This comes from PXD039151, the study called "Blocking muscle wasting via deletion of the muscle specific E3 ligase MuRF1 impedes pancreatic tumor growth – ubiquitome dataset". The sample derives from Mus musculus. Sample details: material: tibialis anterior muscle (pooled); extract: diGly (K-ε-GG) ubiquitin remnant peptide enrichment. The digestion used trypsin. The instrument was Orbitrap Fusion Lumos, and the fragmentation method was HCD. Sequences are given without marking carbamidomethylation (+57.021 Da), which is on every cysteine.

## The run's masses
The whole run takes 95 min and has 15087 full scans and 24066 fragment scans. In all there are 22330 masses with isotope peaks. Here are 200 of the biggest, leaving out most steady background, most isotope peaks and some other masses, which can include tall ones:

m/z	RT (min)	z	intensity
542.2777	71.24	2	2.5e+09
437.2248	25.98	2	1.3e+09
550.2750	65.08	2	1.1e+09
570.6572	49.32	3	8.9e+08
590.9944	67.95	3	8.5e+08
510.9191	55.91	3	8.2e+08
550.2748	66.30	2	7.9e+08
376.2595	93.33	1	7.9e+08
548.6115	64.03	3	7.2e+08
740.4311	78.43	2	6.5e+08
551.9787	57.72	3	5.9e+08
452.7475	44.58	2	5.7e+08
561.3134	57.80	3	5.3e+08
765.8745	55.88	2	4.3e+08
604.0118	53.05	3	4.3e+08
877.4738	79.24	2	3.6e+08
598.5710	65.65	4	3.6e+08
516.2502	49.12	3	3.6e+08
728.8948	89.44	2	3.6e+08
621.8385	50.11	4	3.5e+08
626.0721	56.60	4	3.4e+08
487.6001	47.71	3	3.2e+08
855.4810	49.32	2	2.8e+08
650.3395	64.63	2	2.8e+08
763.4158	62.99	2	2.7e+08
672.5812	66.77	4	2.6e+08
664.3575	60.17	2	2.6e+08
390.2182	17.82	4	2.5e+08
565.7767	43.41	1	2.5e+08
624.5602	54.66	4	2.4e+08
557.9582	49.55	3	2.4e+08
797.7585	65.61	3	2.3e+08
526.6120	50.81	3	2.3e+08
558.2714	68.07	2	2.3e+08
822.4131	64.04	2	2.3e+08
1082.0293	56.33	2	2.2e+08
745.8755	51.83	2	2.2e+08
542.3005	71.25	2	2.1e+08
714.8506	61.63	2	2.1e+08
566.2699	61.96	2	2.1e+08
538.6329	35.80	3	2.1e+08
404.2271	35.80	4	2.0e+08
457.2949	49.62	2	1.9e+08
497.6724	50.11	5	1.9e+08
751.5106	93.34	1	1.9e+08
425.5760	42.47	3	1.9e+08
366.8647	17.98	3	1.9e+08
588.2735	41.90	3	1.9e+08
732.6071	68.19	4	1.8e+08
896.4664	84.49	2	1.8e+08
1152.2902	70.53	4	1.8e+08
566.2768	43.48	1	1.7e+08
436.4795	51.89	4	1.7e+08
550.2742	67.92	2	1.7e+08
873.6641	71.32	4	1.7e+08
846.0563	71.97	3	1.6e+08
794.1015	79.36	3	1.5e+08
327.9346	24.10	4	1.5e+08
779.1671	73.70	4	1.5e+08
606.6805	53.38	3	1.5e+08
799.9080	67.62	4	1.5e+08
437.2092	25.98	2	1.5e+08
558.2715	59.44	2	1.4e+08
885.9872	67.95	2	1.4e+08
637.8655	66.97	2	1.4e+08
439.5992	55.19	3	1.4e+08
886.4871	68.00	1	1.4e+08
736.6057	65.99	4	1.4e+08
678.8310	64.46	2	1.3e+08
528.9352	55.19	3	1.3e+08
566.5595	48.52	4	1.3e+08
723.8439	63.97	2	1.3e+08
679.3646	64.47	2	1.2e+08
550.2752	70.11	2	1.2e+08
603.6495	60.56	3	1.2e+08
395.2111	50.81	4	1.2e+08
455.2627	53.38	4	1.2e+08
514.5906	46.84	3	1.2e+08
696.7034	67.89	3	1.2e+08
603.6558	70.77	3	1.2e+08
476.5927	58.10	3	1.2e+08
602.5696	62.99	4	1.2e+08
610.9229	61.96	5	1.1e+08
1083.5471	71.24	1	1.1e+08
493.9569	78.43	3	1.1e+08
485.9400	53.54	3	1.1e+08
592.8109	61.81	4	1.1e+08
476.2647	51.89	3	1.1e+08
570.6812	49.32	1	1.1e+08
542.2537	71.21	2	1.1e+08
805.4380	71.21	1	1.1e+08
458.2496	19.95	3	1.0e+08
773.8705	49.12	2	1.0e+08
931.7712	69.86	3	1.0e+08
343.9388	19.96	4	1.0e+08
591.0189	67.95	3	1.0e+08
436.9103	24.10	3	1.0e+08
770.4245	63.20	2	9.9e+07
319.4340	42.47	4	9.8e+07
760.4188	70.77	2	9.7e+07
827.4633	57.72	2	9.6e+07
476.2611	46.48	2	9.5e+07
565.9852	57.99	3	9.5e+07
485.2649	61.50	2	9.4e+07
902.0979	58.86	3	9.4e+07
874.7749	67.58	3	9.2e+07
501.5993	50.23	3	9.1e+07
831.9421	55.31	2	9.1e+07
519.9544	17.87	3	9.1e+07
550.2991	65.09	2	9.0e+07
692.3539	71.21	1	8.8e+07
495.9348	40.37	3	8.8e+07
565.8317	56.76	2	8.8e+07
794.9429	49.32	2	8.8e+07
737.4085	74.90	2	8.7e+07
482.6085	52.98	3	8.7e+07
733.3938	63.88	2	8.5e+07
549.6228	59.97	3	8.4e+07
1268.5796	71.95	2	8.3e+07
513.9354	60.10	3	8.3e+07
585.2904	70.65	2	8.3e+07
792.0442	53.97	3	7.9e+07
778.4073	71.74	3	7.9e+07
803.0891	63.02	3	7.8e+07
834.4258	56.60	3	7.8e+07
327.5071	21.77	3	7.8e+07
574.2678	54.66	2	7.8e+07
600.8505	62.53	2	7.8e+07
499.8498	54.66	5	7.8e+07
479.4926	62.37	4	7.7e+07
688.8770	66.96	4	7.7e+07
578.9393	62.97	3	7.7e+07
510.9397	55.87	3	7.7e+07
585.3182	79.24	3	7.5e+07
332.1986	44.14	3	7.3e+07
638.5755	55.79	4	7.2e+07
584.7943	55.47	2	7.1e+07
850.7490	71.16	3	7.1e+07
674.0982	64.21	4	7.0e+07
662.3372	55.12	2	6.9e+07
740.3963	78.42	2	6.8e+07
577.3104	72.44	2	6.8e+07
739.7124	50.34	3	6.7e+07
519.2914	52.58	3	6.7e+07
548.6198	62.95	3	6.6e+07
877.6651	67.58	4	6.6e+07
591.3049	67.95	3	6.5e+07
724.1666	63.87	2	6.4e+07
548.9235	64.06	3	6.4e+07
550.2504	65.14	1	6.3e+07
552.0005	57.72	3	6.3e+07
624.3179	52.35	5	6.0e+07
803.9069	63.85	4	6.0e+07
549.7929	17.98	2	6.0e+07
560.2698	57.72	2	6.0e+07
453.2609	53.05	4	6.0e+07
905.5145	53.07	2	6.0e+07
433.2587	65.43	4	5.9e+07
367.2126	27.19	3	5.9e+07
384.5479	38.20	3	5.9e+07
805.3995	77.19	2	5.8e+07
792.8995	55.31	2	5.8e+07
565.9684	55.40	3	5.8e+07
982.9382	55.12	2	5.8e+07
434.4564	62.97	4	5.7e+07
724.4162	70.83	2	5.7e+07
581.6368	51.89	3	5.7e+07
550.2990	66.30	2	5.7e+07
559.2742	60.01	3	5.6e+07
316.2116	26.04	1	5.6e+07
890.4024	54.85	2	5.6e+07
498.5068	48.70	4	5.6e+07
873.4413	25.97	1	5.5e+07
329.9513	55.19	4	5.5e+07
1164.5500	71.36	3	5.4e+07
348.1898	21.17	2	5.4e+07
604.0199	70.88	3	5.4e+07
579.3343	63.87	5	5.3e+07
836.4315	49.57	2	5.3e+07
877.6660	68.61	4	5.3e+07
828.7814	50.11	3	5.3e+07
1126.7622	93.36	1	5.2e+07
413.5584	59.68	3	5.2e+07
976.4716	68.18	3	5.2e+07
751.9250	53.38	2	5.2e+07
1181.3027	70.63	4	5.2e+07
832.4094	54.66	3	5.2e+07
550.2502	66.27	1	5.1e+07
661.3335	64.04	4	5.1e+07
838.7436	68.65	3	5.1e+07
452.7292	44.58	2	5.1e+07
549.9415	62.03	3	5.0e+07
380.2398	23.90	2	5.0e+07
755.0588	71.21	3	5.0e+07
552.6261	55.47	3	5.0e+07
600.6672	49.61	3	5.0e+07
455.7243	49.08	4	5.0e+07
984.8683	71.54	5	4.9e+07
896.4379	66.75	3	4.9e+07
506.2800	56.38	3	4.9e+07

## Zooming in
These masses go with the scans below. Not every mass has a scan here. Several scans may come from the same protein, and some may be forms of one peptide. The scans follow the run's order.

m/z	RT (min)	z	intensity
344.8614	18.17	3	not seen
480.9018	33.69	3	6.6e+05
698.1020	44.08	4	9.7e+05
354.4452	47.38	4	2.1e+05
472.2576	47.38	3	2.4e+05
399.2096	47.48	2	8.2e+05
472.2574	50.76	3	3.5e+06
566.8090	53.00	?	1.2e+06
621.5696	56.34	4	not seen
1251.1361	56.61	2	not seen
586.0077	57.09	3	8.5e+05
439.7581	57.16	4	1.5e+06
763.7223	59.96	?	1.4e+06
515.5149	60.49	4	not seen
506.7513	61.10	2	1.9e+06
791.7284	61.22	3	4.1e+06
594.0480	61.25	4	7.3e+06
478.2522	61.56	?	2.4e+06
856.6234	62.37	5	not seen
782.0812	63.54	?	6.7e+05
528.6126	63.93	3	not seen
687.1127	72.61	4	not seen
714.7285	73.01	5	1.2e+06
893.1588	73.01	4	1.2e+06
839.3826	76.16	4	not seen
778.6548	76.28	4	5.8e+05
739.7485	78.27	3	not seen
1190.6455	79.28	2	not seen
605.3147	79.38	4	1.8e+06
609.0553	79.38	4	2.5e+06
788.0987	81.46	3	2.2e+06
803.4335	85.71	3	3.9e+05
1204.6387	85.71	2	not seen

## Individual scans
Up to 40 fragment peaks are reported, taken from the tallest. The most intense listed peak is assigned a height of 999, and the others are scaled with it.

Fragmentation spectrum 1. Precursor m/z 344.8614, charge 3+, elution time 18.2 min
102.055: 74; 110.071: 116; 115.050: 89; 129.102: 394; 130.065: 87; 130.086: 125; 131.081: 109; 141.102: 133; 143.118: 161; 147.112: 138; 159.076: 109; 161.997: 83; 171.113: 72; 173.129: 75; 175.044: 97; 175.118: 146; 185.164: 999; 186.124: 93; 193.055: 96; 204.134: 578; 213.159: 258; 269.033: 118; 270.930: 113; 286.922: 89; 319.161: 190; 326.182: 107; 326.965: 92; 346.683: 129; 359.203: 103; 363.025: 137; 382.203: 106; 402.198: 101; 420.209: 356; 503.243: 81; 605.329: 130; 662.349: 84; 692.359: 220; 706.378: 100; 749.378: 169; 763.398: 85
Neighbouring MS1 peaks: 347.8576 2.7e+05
ID: LVASK(+114.04)TDGK, 0.99
From: BRCA1-associated protein (Brap, Q99MP8)
Fragment ions: 147.11 y1, 204.13 y2, 319.16 y3, 420.21 y4, 662.35 y5, 749.38 y6, 213.16 b2, 129.10 y1-H2O, 130.09 y1-NH3, 186.12 y2-H2O, 402.20 y4-H2O, 185.16 a2, 131.08 internal AS-CO, 143.12 internal VA-CO, 159.08 internal AS, 171.11 internal VA

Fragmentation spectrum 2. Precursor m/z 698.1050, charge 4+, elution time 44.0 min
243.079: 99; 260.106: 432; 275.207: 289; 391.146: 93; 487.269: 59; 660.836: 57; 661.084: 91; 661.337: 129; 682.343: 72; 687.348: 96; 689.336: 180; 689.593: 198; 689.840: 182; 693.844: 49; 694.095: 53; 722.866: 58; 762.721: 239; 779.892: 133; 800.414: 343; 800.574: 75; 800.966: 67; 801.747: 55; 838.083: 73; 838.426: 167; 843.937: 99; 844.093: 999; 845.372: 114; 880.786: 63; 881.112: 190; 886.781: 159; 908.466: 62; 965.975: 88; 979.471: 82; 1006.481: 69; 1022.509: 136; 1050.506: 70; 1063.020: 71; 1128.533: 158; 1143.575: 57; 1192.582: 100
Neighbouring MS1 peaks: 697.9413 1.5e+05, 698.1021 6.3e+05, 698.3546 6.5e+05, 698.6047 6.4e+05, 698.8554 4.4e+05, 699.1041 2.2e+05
ID: no confident match

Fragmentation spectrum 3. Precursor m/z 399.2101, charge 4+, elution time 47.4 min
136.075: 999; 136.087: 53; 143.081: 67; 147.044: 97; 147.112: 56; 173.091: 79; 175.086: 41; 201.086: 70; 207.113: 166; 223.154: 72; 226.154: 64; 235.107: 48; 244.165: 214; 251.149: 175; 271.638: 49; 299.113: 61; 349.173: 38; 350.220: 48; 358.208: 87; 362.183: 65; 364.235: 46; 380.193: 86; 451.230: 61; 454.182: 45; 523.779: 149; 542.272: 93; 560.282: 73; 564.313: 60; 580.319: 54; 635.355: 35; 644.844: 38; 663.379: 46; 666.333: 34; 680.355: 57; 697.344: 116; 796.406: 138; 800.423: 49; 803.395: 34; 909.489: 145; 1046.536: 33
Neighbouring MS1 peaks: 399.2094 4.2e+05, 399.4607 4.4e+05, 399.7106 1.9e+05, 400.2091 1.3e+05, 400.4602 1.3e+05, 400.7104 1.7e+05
ID: YAAELHLVHW(+15.99)NPK, 0.75
From: Carbonic anhydrase 3 (Ca3, P16015), if the peptide is right
Fragment ions: 147.11 y1, 244.17 y2, 358.21 y3, 560.28 y4, 697.34 y5, 349.17 y5++, 796.41 y6, 909.49 y7, 1046.54 y8, 523.78 y8++, 580.32 y9++, 644.84 y10++, 680.36 y11++, 235.11 b2, 226.15 y2-H2O, 542.27 y4-H2O, 207.11 a2, 143.08 internal AA, 173.09 internal AE-CO, 201.09 internal AE, 223.15 internal LH-CO, 251.15 internal LH, 350.22 internal HLV, 362.18 internal ELH-H2O, 364.24 internal LHL, 380.19 internal ELH, 451.23 internal AELH, 454.18 internal HW(+15.99)N, 136.08 Imm-Y

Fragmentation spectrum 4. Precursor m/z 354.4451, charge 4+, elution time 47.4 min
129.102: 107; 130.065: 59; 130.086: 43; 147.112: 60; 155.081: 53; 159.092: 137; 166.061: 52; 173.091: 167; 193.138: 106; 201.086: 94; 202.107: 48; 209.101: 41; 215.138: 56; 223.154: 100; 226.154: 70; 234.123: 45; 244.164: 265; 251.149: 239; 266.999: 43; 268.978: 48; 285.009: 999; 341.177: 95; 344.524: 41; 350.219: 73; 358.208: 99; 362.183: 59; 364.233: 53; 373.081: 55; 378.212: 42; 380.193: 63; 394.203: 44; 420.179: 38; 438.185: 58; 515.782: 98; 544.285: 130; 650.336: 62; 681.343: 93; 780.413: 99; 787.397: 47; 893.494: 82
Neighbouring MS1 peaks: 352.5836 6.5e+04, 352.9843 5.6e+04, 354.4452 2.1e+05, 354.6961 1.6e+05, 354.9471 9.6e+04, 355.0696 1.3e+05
ID: AAELHLVHWNPK, 0.99
From: Carbonic anhydrase 3 (Ca3, P16015)
Fragment ions: 147.11 y1, 244.16 y2, 358.21 y3, 544.29 y4, 681.34 y5, 341.18 y5++, 780.41 y6, 893.49 y7, 515.78 y8++, 129.10 y1-H2O, 130.09 y1-NH3, 226.15 y2-H2O, 350.22 internal HLV, 362.18 internal ELH-H2O, 364.23 internal LHL, 380.19 internal ELH, 438.19 internal HWN, 159.09 Imm-W

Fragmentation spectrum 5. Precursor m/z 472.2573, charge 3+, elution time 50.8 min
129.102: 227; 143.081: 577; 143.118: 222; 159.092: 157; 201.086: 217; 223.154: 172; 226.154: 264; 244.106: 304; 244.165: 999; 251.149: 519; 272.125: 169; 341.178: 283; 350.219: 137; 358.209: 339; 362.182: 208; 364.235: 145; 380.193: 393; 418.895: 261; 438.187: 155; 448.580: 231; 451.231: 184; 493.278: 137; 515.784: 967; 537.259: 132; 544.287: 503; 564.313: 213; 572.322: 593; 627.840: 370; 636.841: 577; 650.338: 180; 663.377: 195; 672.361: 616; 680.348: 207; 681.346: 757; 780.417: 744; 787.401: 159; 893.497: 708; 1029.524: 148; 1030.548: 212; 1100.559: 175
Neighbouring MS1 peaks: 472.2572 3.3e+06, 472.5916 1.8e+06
Same neutral mass as scan 4, at another charge, but 3 min later. Recurring here: that scan's y2, y3, y4, y5, y5++, y6, y7 and y8++.
ID: AAELHLVHWNPK, 0.99
From: Carbonic anhydrase 3 (Ca3, P16015)
Fragment ions: 244.17 y2, 358.21 y3, 544.29 y4, 681.35 y5, 341.18 y5++, 780.42 y6, 893.50 y7, 1030.55 y8, 515.78 y8++, 572.32 y9++, 636.84 y10++, 672.36 y11++, 448.58 y11+++, 143.08 b2, 272.13 b3, 129.10 y1-H2O, 226.15 y2-H2O, 627.84 y10-H2O++, 201.09 internal AE, 223.15 internal LH-CO, 251.15 internal LH, 350.22 internal HLV, 362.18 internal ELH-H2O, 364.24 internal LHL, 380.19 internal ELH, 438.19 internal HWN, 451.23 internal AELH, 493.28 internal ELHL, 537.26 internal VHWN, 159.09 Imm-W

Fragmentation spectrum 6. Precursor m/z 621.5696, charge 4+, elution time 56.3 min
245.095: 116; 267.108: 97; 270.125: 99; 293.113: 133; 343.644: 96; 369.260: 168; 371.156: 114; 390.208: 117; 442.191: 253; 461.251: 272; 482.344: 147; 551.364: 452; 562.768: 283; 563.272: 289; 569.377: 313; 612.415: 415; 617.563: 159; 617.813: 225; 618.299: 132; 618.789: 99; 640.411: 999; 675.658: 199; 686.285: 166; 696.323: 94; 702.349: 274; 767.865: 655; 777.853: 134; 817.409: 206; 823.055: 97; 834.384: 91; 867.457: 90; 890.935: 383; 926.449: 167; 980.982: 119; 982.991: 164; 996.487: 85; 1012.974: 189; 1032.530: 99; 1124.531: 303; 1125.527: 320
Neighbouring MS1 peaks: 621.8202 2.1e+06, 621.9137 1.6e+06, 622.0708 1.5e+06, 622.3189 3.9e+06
ID: none found

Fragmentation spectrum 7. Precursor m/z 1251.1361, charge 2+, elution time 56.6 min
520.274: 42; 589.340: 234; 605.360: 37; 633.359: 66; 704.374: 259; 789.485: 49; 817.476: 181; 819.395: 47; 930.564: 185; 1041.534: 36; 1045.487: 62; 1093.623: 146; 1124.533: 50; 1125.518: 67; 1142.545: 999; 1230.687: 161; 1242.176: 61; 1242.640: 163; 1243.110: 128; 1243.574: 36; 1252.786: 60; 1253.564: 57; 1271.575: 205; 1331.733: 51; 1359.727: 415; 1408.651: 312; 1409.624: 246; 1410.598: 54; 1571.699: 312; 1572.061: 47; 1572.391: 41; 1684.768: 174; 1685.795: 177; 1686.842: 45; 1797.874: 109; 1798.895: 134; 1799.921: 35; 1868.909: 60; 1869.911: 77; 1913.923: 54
ID: KYEVLALLYHEPPEDDKASQR, 0.99
From: Calsequestrin-1 (Casq1, O09165)
Fragment ions: 589.34 y5, 704.37 y6, 819.40 y7, 1045.49 y9, 1142.55 y10, 1271.58 y11, 1408.65 y12, 1571.70 y13, 1684.77 y14, 1868.91 y16, 520.27 b4, 633.36 b5, 817.48 b7, 930.56 b8, 1093.62 b9, 1230.69 b10, 1359.73 b11, 1797.87 b15, 1124.53 y10-H2O, 1125.52 y10-NH3, 1253.56 y11-H2O, 605.36 a5, 789.49 a7, 1331.73 a11, 1242.64 parent-NH3++, 1869.91 y16 M+1

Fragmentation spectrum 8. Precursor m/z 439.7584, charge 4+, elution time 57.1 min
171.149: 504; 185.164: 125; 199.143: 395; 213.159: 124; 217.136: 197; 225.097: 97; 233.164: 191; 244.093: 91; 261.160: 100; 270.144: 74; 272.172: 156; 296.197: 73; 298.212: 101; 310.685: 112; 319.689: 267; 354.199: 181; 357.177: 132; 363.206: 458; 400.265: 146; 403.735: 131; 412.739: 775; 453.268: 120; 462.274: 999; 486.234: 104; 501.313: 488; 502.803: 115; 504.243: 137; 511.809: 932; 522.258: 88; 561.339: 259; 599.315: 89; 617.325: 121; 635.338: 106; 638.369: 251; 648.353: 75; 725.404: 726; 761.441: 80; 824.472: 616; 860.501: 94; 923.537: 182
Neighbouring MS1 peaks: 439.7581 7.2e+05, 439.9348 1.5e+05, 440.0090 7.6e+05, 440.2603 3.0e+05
ID: LFSSSLVVVVSHTKPR, 0.99
From: WD repeat domain phosphoinositide-interacting protein 1 (Wipi1, Q8R3E3)
Fragment ions: 272.17 y2, 400.27 y3, 501.31 y4, 638.37 y5, 319.69 y5++, 725.40 y6, 363.21 y6++, 824.47 y7, 412.74 y7++, 923.54 y8, 462.27 y8++, 511.81 y9++, 561.34 y10++, 261.16 b2, 522.26 b5, 635.34 b6, 310.69 y5-H2O++, 354.20 y6-H2O++, 403.74 y7-H2O++, 453.27 y8-H2O++, 502.80 y9-H2O++, 504.24 b5-H2O, 617.33 b6-H2O, 233.16 a2, 171.15 internal VV-CO, 185.16 internal LV-CO, 199.14 internal VV, 213.16 internal LV, 225.10 internal SH, 298.21 internal VVV

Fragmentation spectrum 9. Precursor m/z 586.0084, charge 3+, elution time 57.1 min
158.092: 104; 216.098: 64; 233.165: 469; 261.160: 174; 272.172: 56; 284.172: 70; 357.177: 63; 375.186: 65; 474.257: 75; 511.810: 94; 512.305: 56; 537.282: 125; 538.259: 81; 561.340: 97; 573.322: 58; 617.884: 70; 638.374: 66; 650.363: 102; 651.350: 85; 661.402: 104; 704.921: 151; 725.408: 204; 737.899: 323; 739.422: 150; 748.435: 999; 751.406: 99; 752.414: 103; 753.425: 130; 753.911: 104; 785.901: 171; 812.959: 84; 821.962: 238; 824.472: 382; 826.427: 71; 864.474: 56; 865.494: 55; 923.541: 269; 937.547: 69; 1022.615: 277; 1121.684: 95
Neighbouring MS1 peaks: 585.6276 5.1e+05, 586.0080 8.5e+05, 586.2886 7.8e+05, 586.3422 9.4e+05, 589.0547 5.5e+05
The same neutral mass as scan 8, in a different charge state and at about the same time. The peaks in common include that scan's b2, y2, y5, y6, y7, y8, y9++ and y10++.
ID: LFSSSLVVVVSHTKPR, 0.99
From: WD repeat domain phosphoinositide-interacting protein 1 (Wipi1, Q8R3E3)
Fragment ions: 272.17 y2, 638.37 y5, 725.41 y6, 824.47 y7, 923.54 y8, 1022.62 y9, 511.81 y9++, 1121.68 y10, 561.34 y10++, 617.88 y11++, 661.40 y12++, 704.92 y13++, 748.44 y14++, 821.96 y15++, 261.16 b2, 158.09 y1-NH3, 739.42 y14-H2O++, 812.96 y15-H2O++, 233.17 a2, 375.19 internal SSSL

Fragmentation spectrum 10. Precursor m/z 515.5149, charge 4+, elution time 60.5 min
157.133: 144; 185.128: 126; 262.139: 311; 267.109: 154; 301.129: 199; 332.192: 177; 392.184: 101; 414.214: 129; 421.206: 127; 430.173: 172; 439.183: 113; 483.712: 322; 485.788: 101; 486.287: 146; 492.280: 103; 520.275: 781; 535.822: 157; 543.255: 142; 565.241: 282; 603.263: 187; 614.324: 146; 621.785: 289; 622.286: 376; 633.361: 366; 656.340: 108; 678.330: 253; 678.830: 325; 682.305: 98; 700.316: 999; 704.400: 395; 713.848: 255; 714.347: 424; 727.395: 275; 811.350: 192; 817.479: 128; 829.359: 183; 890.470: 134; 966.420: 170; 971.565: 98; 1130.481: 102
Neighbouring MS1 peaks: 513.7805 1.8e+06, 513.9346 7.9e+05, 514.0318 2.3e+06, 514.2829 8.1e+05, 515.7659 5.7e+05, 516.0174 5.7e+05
Relative to scan 7, this peptide measures about 442.23 Da lighter. Recurring here: that scan's b4, b5 and b7. Moved by the same mass: that scan's y9 to 603.26 (y5 here), y10 to 700.32 (y6 here), y11 to 829.36 (y7 here), y12 to 966.42 (y8 here).
ID: KYEVLALLYHEPPEDDK, 0.99
From: Calsequestrin-1 (Casq1, O09165)
Fragment ions: 262.14 y2, 603.26 y5, 700.32 y6, 829.36 y7, 966.42 y8, 483.71 y8++, 565.24 y9++, 621.79 y10++, 678.33 y11++, 713.85 y12++, 421.21 b3, 520.28 b4, 633.36 b5, 704.40 b6, 817.48 b7, 682.31 y6-H2O, 811.35 y7-H2O, 492.28 a4, 157.13 internal LA-CO, 185.13 internal LA, 267.11 internal HE, 301.13 internal YH, 392.18 internal YEV, 414.21 internal LYH, 430.17 internal YHE, 439.18 internal PPED, 543.26 internal LYHE, 622.29 y10++ M+1, 678.83 y11++ M+1, 714.35 y12++ M+1

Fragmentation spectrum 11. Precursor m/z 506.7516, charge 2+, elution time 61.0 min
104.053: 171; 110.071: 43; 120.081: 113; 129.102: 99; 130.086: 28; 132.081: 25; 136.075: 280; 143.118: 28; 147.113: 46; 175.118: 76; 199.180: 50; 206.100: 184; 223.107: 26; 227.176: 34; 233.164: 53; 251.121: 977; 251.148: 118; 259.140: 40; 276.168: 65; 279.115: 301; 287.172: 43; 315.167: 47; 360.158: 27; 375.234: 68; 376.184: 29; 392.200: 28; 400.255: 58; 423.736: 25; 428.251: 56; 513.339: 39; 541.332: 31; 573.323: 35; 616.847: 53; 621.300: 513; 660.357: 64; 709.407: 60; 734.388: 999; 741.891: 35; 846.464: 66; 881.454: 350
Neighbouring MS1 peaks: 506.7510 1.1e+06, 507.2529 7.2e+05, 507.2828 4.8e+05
ID: MFDVMK(+114.04)K, 0.35
From: Rho GTPase-activating protein 21 (Arhgap21, Q6DFV3), if the peptide is right
Fragment ions: 147.11 y1, 734.39 y5, 881.45 y6, 279.12 b2, 129.10 y1-H2O, 130.09 y1-NH3, 251.12 a2, 104.05 Imm-M, 120.08 Imm-F

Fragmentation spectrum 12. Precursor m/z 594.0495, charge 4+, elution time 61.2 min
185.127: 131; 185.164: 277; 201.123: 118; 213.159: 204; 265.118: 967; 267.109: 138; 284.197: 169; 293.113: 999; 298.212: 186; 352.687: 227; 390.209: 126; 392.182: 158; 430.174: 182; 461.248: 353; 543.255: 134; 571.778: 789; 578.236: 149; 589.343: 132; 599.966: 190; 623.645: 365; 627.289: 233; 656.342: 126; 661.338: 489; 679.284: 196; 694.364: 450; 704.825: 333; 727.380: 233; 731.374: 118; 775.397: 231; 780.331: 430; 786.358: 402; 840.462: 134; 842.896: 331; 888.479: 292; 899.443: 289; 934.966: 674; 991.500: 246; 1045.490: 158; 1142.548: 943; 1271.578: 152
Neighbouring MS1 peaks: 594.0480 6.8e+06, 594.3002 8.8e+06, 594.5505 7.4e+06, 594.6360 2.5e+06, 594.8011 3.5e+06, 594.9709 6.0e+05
Relative to scan 7, the neutral mass is about 128.09 Da lighter. Recurring here: scan 7's y5, y9, y10 and y11. Shifted by that mass: that scan's b4 to 392.18 (b3 here).
ID: YEVLALLYHEPPEDDKASQR, 0.99
From: Calsequestrin-1 (Casq1, O09165)
Fragment ions: 390.21 y3, 461.25 y4, 589.34 y5, 352.69 y6++, 1045.49 y9, 1142.55 y10, 571.78 y10++, 1271.58 y11, 704.83 y12++, 786.36 y13++, 842.90 y14++, 899.44 y15++, 599.97 y15+++, 934.97 y16++, 623.65 y16+++, 991.50 y17++, 661.34 y17+++, 694.36 y18+++, 293.11 b2, 392.18 b3, 627.29 y11-H2O++, 265.12 a2, 185.13 internal LA, 185.16 internal VL-CO, 213.16 internal VL, 267.11 internal HE, 284.20 internal VLA, 298.21 internal LAL, 430.17 internal YHE, 543.26 internal LYHE
Probably co-isolated: KQFLEELLTTQCDR [z=3] - 578.24 y4, 679.28 y5, 775.40 b6, 780.33 y6, 888.48 b7

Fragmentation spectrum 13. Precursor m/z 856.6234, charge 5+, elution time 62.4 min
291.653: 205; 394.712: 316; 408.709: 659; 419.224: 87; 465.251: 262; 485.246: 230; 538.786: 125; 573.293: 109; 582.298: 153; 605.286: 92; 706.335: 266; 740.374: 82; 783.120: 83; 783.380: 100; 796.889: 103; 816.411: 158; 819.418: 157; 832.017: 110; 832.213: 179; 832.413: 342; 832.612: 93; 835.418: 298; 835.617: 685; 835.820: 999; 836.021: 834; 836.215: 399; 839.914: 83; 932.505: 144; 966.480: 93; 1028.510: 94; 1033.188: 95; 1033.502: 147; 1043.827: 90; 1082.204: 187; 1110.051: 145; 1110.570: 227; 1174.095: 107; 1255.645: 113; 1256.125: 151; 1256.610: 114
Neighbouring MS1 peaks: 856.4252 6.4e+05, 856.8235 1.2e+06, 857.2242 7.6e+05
ID: no confident match

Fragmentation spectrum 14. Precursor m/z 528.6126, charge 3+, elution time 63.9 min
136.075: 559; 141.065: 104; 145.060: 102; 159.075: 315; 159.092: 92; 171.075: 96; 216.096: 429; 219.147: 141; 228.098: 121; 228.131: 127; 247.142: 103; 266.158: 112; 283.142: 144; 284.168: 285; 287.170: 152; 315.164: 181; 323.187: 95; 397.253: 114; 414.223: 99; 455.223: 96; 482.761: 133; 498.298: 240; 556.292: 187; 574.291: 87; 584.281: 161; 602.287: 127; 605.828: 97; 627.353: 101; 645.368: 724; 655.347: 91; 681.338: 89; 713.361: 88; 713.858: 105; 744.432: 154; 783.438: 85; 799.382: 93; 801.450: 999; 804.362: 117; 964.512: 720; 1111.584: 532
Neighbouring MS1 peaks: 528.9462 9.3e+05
ID: GTSGAVFYGVFTLHK, 0.99
From: Myeloid cell nuclear differentiation antigen-like protein (Mndal, D0QMC3) (or a close relative)
Fragment ions: 284.17 y2, 397.25 y3, 498.30 y4, 645.37 y5, 323.19 y5++, 744.43 y6, 801.45 y7, 964.51 y8, 482.76 y8++, 1111.58 y9, 556.29 y9++, 605.83 y10++, 713.36 y13++, 159.08 b2, 266.16 y2-H2O, 627.35 y5-H2O, 783.44 y7-H2O, 141.07 b2-H2O, 228.10 b3-H2O, 455.22 b6-H2O, 602.29 b7-H2O, 145.06 internal SG, 216.10 internal SGA, 219.15 internal VF-CO, 228.13 internal GAV, 247.14 internal VF, 315.16 internal SGAV, 136.08 Imm-Y, 713.86 y13++ M+1

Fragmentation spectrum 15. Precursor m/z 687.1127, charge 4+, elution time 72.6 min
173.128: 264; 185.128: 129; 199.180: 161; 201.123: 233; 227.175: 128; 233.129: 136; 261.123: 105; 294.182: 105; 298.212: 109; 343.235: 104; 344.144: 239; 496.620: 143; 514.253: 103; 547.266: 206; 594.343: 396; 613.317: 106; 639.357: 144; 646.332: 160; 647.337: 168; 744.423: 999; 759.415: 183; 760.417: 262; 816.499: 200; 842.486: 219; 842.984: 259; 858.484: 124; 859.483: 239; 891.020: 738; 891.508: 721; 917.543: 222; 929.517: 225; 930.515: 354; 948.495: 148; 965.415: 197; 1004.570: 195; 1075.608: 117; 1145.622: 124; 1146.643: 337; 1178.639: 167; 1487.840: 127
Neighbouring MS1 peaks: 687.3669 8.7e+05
ID: SLFSSAENEPPVPLVGNWRPPQPVK, 0.90
From: Carbonic anhydrase 3 (Ca3, P16015)
Fragment ions: 343.24 y3, 1178.64 y10, 639.36 y11++, 1487.84 y13, 744.42 y13++, 496.62 y13+++, 842.49 y15++, 891.02 y16++, 594.34 y16+++, 201.12 b2, 965.42 b9, 173.13 a2, 294.18 internal PPV, 842.98 y15++ M+1
Probably co-isolated: DLDVAVLVGSMPR [z=2] - 344.14 b3, 514.25 b5, 547.27 y5, 613.32 b6, 646.33 y6, 759.42 y7, 858.48 y8, 929.52 y9

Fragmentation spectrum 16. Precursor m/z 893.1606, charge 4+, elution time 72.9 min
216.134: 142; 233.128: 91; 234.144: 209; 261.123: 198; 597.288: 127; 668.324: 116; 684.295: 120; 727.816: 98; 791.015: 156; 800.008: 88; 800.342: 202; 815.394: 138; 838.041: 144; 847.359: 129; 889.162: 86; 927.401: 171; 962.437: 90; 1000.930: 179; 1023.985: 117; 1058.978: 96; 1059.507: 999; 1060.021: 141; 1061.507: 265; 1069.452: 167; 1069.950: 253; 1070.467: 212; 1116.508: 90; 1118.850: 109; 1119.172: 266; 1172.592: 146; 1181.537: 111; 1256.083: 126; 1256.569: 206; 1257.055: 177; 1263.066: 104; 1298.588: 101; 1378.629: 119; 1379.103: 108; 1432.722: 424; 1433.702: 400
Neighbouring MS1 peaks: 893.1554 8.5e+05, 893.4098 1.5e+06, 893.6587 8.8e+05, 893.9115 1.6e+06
ID: SKDSEHYKAYEDAAEEFHPYIPFFATFDSK, 0.90
From: Calsequestrin-1 (Casq1, O09165)
Fragment ions: 234.14 y2, 597.29 y5, 668.32 y6, 815.39 y7, 1059.51 y9, 1172.59 y10, 1432.72 y12, 1116.51 y19++, 1118.85 y28+++, 216.13 b2, 684.30 b6, 847.36 b7, 927.40 b16++, 1000.93 b17++, 1069.45 b18++, 800.01 b20+++, 1256.08 b21++, 233.13 internal PY-CO, 261.12 internal PY, 800.34 b20+++ M+1, 1069.95 b18++ M+1

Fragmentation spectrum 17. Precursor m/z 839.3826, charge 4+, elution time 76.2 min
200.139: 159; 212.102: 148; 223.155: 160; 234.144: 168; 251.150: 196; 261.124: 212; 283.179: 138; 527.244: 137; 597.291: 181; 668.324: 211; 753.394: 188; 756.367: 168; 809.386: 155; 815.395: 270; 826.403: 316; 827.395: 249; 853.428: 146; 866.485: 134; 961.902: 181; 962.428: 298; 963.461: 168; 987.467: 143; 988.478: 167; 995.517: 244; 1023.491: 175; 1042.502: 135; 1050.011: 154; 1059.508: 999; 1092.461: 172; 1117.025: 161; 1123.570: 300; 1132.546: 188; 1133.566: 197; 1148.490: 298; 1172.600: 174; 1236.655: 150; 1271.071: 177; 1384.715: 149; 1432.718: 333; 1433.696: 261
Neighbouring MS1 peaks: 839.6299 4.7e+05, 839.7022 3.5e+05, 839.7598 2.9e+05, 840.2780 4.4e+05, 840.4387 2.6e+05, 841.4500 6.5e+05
Against scan 16, the neutral mass is about 215.11 Da lighter. The peaks in common include that scan's y2, y5, y6, y7, y9, y10 and y12. Shifted by that mass, divided by the ion's charge: that scan's b18++ to 961.90 (b16++ here).
ID: DSEHYKAYEDAAEEFHPYIPFFATFDSK, 0.90
From: Calsequestrin-1 (Casq1, O09165)
Fragment ions: 234.14 y2, 597.29 y5, 668.32 y6, 815.40 y7, 1059.51 y9, 1172.60 y10, 1432.72 y12, 1023.49 y17++, 961.90 b16++, 1148.49 b19++, 1042.50 y9-NH3, 1050.01 y18-H2O++

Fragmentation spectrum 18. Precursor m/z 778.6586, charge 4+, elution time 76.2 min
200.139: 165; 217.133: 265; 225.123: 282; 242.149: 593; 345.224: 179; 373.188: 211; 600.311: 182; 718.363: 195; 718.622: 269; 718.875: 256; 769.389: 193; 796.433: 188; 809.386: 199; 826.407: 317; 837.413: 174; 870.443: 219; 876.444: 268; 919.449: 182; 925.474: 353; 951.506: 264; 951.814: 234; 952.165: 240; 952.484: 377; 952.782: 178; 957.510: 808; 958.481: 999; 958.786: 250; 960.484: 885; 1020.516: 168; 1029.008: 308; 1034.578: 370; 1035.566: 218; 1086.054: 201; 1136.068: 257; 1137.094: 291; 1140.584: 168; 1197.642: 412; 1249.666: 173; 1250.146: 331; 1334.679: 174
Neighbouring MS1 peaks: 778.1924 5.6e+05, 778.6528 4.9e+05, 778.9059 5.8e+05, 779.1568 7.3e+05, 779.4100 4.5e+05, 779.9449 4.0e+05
ID: IQPFQNLTLHPACSGLHYSLQLFEGLK, 0.90
From: Branched-chain-amino-acid aminotransferase, mitochondrial (Bcat2, O35855)
Fragment ions: 1034.58 y9, 1197.64 y10, 796.43 y14++, 876.44 y15++, 960.48 y17++, 1029.01 y18++, 1136.07 y20++, 1249.67 y22++, 957.51 y25+++, 242.15 b2, 1020.52 y18-NH3++, 225.12 b2-NH3, 925.47 b8-NH3, 373.19 internal QPF, 600.31 internal PFQNL

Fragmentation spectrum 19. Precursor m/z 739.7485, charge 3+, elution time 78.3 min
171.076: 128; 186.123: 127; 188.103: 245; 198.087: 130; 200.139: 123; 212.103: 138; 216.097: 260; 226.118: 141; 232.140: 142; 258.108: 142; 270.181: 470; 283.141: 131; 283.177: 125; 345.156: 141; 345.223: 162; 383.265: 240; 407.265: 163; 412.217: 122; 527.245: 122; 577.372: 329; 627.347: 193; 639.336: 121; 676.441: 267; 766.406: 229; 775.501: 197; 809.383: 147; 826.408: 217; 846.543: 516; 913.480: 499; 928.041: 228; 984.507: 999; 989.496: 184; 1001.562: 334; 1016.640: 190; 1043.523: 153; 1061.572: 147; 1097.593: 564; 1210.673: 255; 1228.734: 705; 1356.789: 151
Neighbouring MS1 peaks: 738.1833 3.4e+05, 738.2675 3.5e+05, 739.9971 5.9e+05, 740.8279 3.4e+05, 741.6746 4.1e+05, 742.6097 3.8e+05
ID: NTFGEALKQPDGIAVVGIFLK, 0.99
From: Carbonic anhydrase 3 (Ca3, P16015)
Fragment ions: 407.27 y3, 577.37 y5, 676.44 y6, 775.50 y7, 846.54 y8, 1016.64 y10, 1228.73 y12, 1356.79 y13, 928.04 y18++, 1001.56 y19++, 216.10 b2, 989.50 b9, 198.09 b2-H2O, 345.16 b3-H2O, 188.10 a2, 226.12 internal QP, 258.11 internal GEA, 270.18 internal AVV, 383.27 internal IAVV

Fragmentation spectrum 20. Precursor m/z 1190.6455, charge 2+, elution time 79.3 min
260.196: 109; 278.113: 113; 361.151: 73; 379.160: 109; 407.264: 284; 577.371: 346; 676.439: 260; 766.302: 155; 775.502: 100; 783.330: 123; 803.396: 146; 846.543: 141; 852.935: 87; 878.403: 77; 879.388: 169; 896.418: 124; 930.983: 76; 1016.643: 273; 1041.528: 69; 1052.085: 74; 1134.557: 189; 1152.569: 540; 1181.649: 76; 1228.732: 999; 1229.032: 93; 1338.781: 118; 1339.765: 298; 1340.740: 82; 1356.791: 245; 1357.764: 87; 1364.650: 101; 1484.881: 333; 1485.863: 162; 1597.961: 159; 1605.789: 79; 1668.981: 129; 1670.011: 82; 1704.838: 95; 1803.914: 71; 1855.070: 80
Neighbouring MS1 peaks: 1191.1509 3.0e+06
Against scan 19, the neutral mass is about 163.05 Da heavier. The peaks in common include that scan's y3, y5, y6, y7, y8, y10, y12 and y13. Moved by the same mass: that scan's b2 to 379.16 (b3 here), b9 to 1152.57 (b10 here).
ID: YNTFGEALKQPDGIAVVGIFLK, 0.99
From: Carbonic anhydrase 3 (Ca3, P16015)
Fragment ions: 260.20 y2, 407.26 y3, 577.37 y5, 676.44 y6, 775.50 y7, 846.54 y8, 1016.64 y10, 1228.73 y12, 1356.79 y13, 1484.88 y14, 1597.96 y15, 1668.98 y16, 1855.07 y18, 1052.09 y20++, 278.11 b2, 379.16 b3, 783.33 b7, 896.42 b8, 1152.57 b10, 1364.65 b12, 1605.79 b15, 803.40 b15++, 1704.84 b16, 852.94 b16++, 1803.91 b17, 930.98 b18++, 1338.78 y13-H2O, 1339.77 y13-NH3, 361.15 b3-H2O, 766.30 b7-NH3, 878.40 b8-H2O, 879.39 b8-NH3, 1134.56 b10-H2O, 1181.65 parent-H2O++

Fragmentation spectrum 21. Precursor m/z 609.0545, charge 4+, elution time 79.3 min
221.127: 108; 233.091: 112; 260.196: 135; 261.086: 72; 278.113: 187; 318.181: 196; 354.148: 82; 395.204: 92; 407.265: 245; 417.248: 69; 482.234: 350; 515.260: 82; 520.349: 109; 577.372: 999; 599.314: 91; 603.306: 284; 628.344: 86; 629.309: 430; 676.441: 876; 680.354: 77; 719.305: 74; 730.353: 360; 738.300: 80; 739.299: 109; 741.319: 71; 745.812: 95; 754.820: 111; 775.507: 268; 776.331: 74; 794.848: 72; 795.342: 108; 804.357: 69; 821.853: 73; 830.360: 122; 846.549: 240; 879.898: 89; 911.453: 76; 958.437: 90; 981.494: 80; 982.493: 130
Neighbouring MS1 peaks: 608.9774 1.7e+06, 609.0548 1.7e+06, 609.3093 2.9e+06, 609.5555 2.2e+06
ID: YNTFGEALKQPDGIAVVGIFLK and an iron(III) ion in place of three protons (+52.911 Da), position not fixed by the fragments, 0.40
From: Carbonic anhydrase 3 (Ca3, P16015), if the peptide is right
Fragment ions: 260.20 y2, 407.27 y3, 520.35 y4, 577.37 y5, 676.44 y6, 775.51 y7, 846.55 y8, 278.11 b2, 261.09 b2-NH3, 318.18 internal GIF, 417.25 internal VGIF

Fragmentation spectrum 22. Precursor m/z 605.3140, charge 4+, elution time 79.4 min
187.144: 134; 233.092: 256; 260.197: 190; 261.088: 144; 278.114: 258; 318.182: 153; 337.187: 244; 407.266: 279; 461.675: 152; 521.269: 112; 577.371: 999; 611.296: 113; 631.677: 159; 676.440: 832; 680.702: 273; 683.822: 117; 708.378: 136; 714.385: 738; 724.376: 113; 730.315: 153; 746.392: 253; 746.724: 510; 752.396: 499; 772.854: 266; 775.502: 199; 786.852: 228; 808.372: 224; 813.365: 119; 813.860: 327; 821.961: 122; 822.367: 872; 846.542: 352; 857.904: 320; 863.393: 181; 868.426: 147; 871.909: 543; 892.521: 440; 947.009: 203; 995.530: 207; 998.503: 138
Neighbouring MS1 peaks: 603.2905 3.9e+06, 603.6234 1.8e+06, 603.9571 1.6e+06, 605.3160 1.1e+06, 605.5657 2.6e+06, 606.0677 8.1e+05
Compared with scan 20, the neutral mass is about 37.95 Da heavier. Shared peaks include that scan's b2, y2, y3, y5, y6, y7 and y8. Shifted by that mass, divided by the ion's charge: that scan's b15++ to 822.37, b16++ to 871.91.
ID: YNTFGEALKQPDGIAVVGIFLK plus a calcium ion in place of two protons (+37.947 Da), site not determined, 0.90
From: Carbonic anhydrase 3 (Ca3, P16015)
Fragment ions: 260.20 y2, 407.27 y3, 577.37 y5, 676.44 y6, 775.50 y7, 846.54 y8, 947.01 y18++, 631.68 y18+++, 680.70 y19+++, 714.39 y20+++, 752.40 y21+++, 278.11 b2, 730.32 b13++, 786.85 b14++, 822.37 b15++, 871.91 b16++, 261.09 b2-NH3, 813.37 b15-H2O++, 813.86 b15-NH3++, 863.39 b16-NH3++, 318.18 internal GIF

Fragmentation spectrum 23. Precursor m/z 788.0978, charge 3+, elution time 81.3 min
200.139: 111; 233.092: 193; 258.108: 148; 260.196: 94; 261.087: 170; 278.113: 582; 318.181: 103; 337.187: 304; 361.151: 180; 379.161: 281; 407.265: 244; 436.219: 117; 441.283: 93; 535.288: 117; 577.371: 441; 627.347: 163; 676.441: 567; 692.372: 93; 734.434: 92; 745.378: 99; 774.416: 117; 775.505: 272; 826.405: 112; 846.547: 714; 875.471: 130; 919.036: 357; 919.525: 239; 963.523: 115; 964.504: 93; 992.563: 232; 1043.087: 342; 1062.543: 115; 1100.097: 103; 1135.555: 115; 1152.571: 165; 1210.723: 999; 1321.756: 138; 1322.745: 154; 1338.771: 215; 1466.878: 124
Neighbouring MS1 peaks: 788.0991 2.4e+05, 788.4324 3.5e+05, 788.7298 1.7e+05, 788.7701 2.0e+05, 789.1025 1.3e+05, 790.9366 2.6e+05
Against scan 20, this peptide measures about 18.00 Da lighter. Shared peaks include that scan's b3, b10, y2, y3, y5, y6, y7 and y8. Shifted by that mass, divided by the ion's charge: scan 20's y12 to 1210.72, y13 to 1338.77, y14 to 1466.88, y20++ to 1043.09.
ID: YNTFGEALKQPD(-18.01)GIAVVGIFLK, 0.85
From: Carbonic anhydrase 3 (Ca3, P16015)
Fragment ions: 260.20 y2, 407.27 y3, 577.37 y5, 676.44 y6, 775.51 y7, 846.55 y8, 1210.72 y12, 1338.77 y13, 1466.88 y14, 919.04 y18++, 992.56 y19++, 1043.09 y20++, 1100.10 y21++, 278.11 b2, 379.16 b3, 1152.57 b10, 1321.76 y13-NH3, 261.09 b2-NH3, 361.15 b3-H2O, 1135.56 b10-NH3, 258.11 internal GEA, 318.18 internal GIF, 436.22 internal PD(-18.01)GIA, 441.28 internal ALKQ, 535.29 internal PD(-18.01)GIAV

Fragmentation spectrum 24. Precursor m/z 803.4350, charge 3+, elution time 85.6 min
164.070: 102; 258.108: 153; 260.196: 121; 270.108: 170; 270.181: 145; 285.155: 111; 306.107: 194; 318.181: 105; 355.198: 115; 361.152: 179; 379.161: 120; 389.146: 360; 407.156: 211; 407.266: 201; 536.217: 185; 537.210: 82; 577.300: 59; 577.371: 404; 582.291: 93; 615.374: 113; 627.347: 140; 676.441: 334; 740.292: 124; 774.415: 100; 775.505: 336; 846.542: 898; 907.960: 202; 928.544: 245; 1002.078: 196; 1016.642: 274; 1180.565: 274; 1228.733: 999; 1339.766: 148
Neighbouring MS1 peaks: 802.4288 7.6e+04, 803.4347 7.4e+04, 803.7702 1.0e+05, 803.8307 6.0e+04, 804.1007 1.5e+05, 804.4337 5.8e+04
Against scan 20, this peptide measures about 28.01 Da heavier. Recurring here: that scan's y2, y3, y5, y6, y7, y8, y10 and y12. Shifted by that mass: that scan's b10 to 1180.57.
ID: (+27.99)-YNTFGEALKQPDGIAVVGIFLK, 0.90
From: Carbonic anhydrase 3 (Ca3, P16015)
Fragment ions: 260.20 y2, 407.27 y3, 577.37 y5, 676.44 y6, 775.51 y7, 846.54 y8, 1016.64 y10, 1228.73 y12, 306.11 b2, 407.16 b3, 740.29 b6, 1180.57 b10, 1339.77 y13-NH3, 389.15 b3-H2O, 536.22 b4-H2O, 907.96 b17-NH3++, 164.07 a1, 379.16 a3, 258.11 internal GEA, 270.11 internal PDG, 270.18 internal AVV, 318.18 internal GIF

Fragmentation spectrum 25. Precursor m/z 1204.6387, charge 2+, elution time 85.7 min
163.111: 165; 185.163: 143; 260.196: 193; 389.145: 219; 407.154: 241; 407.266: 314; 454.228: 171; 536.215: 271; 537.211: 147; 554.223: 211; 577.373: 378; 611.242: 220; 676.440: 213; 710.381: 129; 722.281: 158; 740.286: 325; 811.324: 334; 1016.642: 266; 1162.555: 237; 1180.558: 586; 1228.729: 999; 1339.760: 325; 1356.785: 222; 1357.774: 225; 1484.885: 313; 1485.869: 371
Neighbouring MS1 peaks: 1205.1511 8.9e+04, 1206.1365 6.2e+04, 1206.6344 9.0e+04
Same neutral mass as scan 24, at another charge and at about the same time. Recurring here: that scan's b6, b10, y2, y3, y5, y6, y10 and y12.
ID: (+27.99)-YNTFGEALKQPDGIAVVGIFLK, 0.90
From: Carbonic anhydrase 3 (Ca3, P16015)
Fragment ions: 260.20 y2, 407.27 y3, 577.37 y5, 676.44 y6, 1016.64 y10, 1228.73 y12, 1356.79 y13, 1484.89 y14, 407.15 b3, 554.22 b4, 611.24 b5, 740.29 b6, 811.32 b7, 1180.56 b10, 1339.76 y13-NH3, 389.15 b3-H2O, 536.22 b4-H2O, 722.28 b6-H2O, 1162.56 b10-H2O, 454.23 internal PDGIA

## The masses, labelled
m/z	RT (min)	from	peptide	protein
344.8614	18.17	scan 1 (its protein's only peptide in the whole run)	LVASK(+114.04)TDGK	Brap (rests on one peptide)
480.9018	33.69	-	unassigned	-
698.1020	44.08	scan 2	unassigned	-
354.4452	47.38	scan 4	AAELHLVHWNPK	Ca3
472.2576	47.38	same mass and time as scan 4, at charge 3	AAELHLVHWNPK	Ca3
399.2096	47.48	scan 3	YAAELHLVHW(+15.99)NPK (uncertain)	Ca3, if the peptide is right
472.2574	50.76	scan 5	AAELHLVHWNPK	Ca3
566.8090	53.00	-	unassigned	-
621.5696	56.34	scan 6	unassigned	-
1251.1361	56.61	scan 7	KYEVLALLYHEPPEDDKASQR	Casq1
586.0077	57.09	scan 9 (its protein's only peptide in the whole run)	LFSSSLVVVVSHTKPR	Wipi1 (rests on one peptide)
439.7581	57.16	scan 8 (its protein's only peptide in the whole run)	LFSSSLVVVVSHTKPR	Wipi1 (rests on one peptide)
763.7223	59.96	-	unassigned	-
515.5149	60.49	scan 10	KYEVLALLYHEPPEDDK	Casq1
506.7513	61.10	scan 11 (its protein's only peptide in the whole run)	MFDVMK(+114.04)K (only a guess)	Arhgap21, if the peptide is right (rests on one peptide)
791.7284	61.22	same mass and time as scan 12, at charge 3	YEVLALLYHEPPEDDKASQR	Casq1
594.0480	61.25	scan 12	YEVLALLYHEPPEDDKASQR	Casq1
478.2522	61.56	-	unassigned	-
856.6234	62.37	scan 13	unassigned	-
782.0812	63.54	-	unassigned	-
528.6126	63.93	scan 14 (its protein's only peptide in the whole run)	GTSGAVFYGVFTLHK	Mndal (or a close relative) (rests on one peptide)
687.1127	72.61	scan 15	SLFSSAENEPPVPLVGNWRPPQPVK	Ca3
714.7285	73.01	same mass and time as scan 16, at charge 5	SKDSEHYKAYEDAAEEFHPYIPFFATFDSK	Casq1
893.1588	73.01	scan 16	SKDSEHYKAYEDAAEEFHPYIPFFATFDSK	Casq1
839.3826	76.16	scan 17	DSEHYKAYEDAAEEFHPYIPFFATFDSK	Casq1
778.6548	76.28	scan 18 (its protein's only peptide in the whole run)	IQPFQNLTLHPACSGLHYSLQLFEGLK	Bcat2 (rests on one peptide)
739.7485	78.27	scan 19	NTFGEALKQPDGIAVVGIFLK	Ca3
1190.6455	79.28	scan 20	YNTFGEALKQPDGIAVVGIFLK	Ca3
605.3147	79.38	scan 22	YNTFGEALKQPDGIAVVGIFLK and a calcium ion in place of two protons (+37.947 Da), position not fixed by the fragments	Ca3
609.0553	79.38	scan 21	YNTFGEALKQPDGIAVVGIFLK + an iron(III) ion in place of three protons (+52.911 Da) (site open) (only a guess)	Ca3, if the peptide is right
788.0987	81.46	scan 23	YNTFGEALKQPD(-18.01)GIAVVGIFLK	Ca3
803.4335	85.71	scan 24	(+27.99)-YNTFGEALKQPDGIAVVGIFLK	Ca3
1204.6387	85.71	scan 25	(+27.99)-YNTFGEALKQPDGIAVVGIFLK	Ca3

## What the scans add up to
- Scans 4, 5, 15, 19, 20, 22, 23, 24 and 25: 4 peptides of Carbonic anhydrase 3 (Ca3, P16015). These scans cover residues 115-148 and 227-251 of its 260 residues. Scans 3 and 21 may belong here too.
- Scans 7, 10, 12, 16 and 17: 5 peptides of Calsequestrin-1 (Casq1, O09165). These scans cover residues 63-83 and 188-217 of its 405 residues.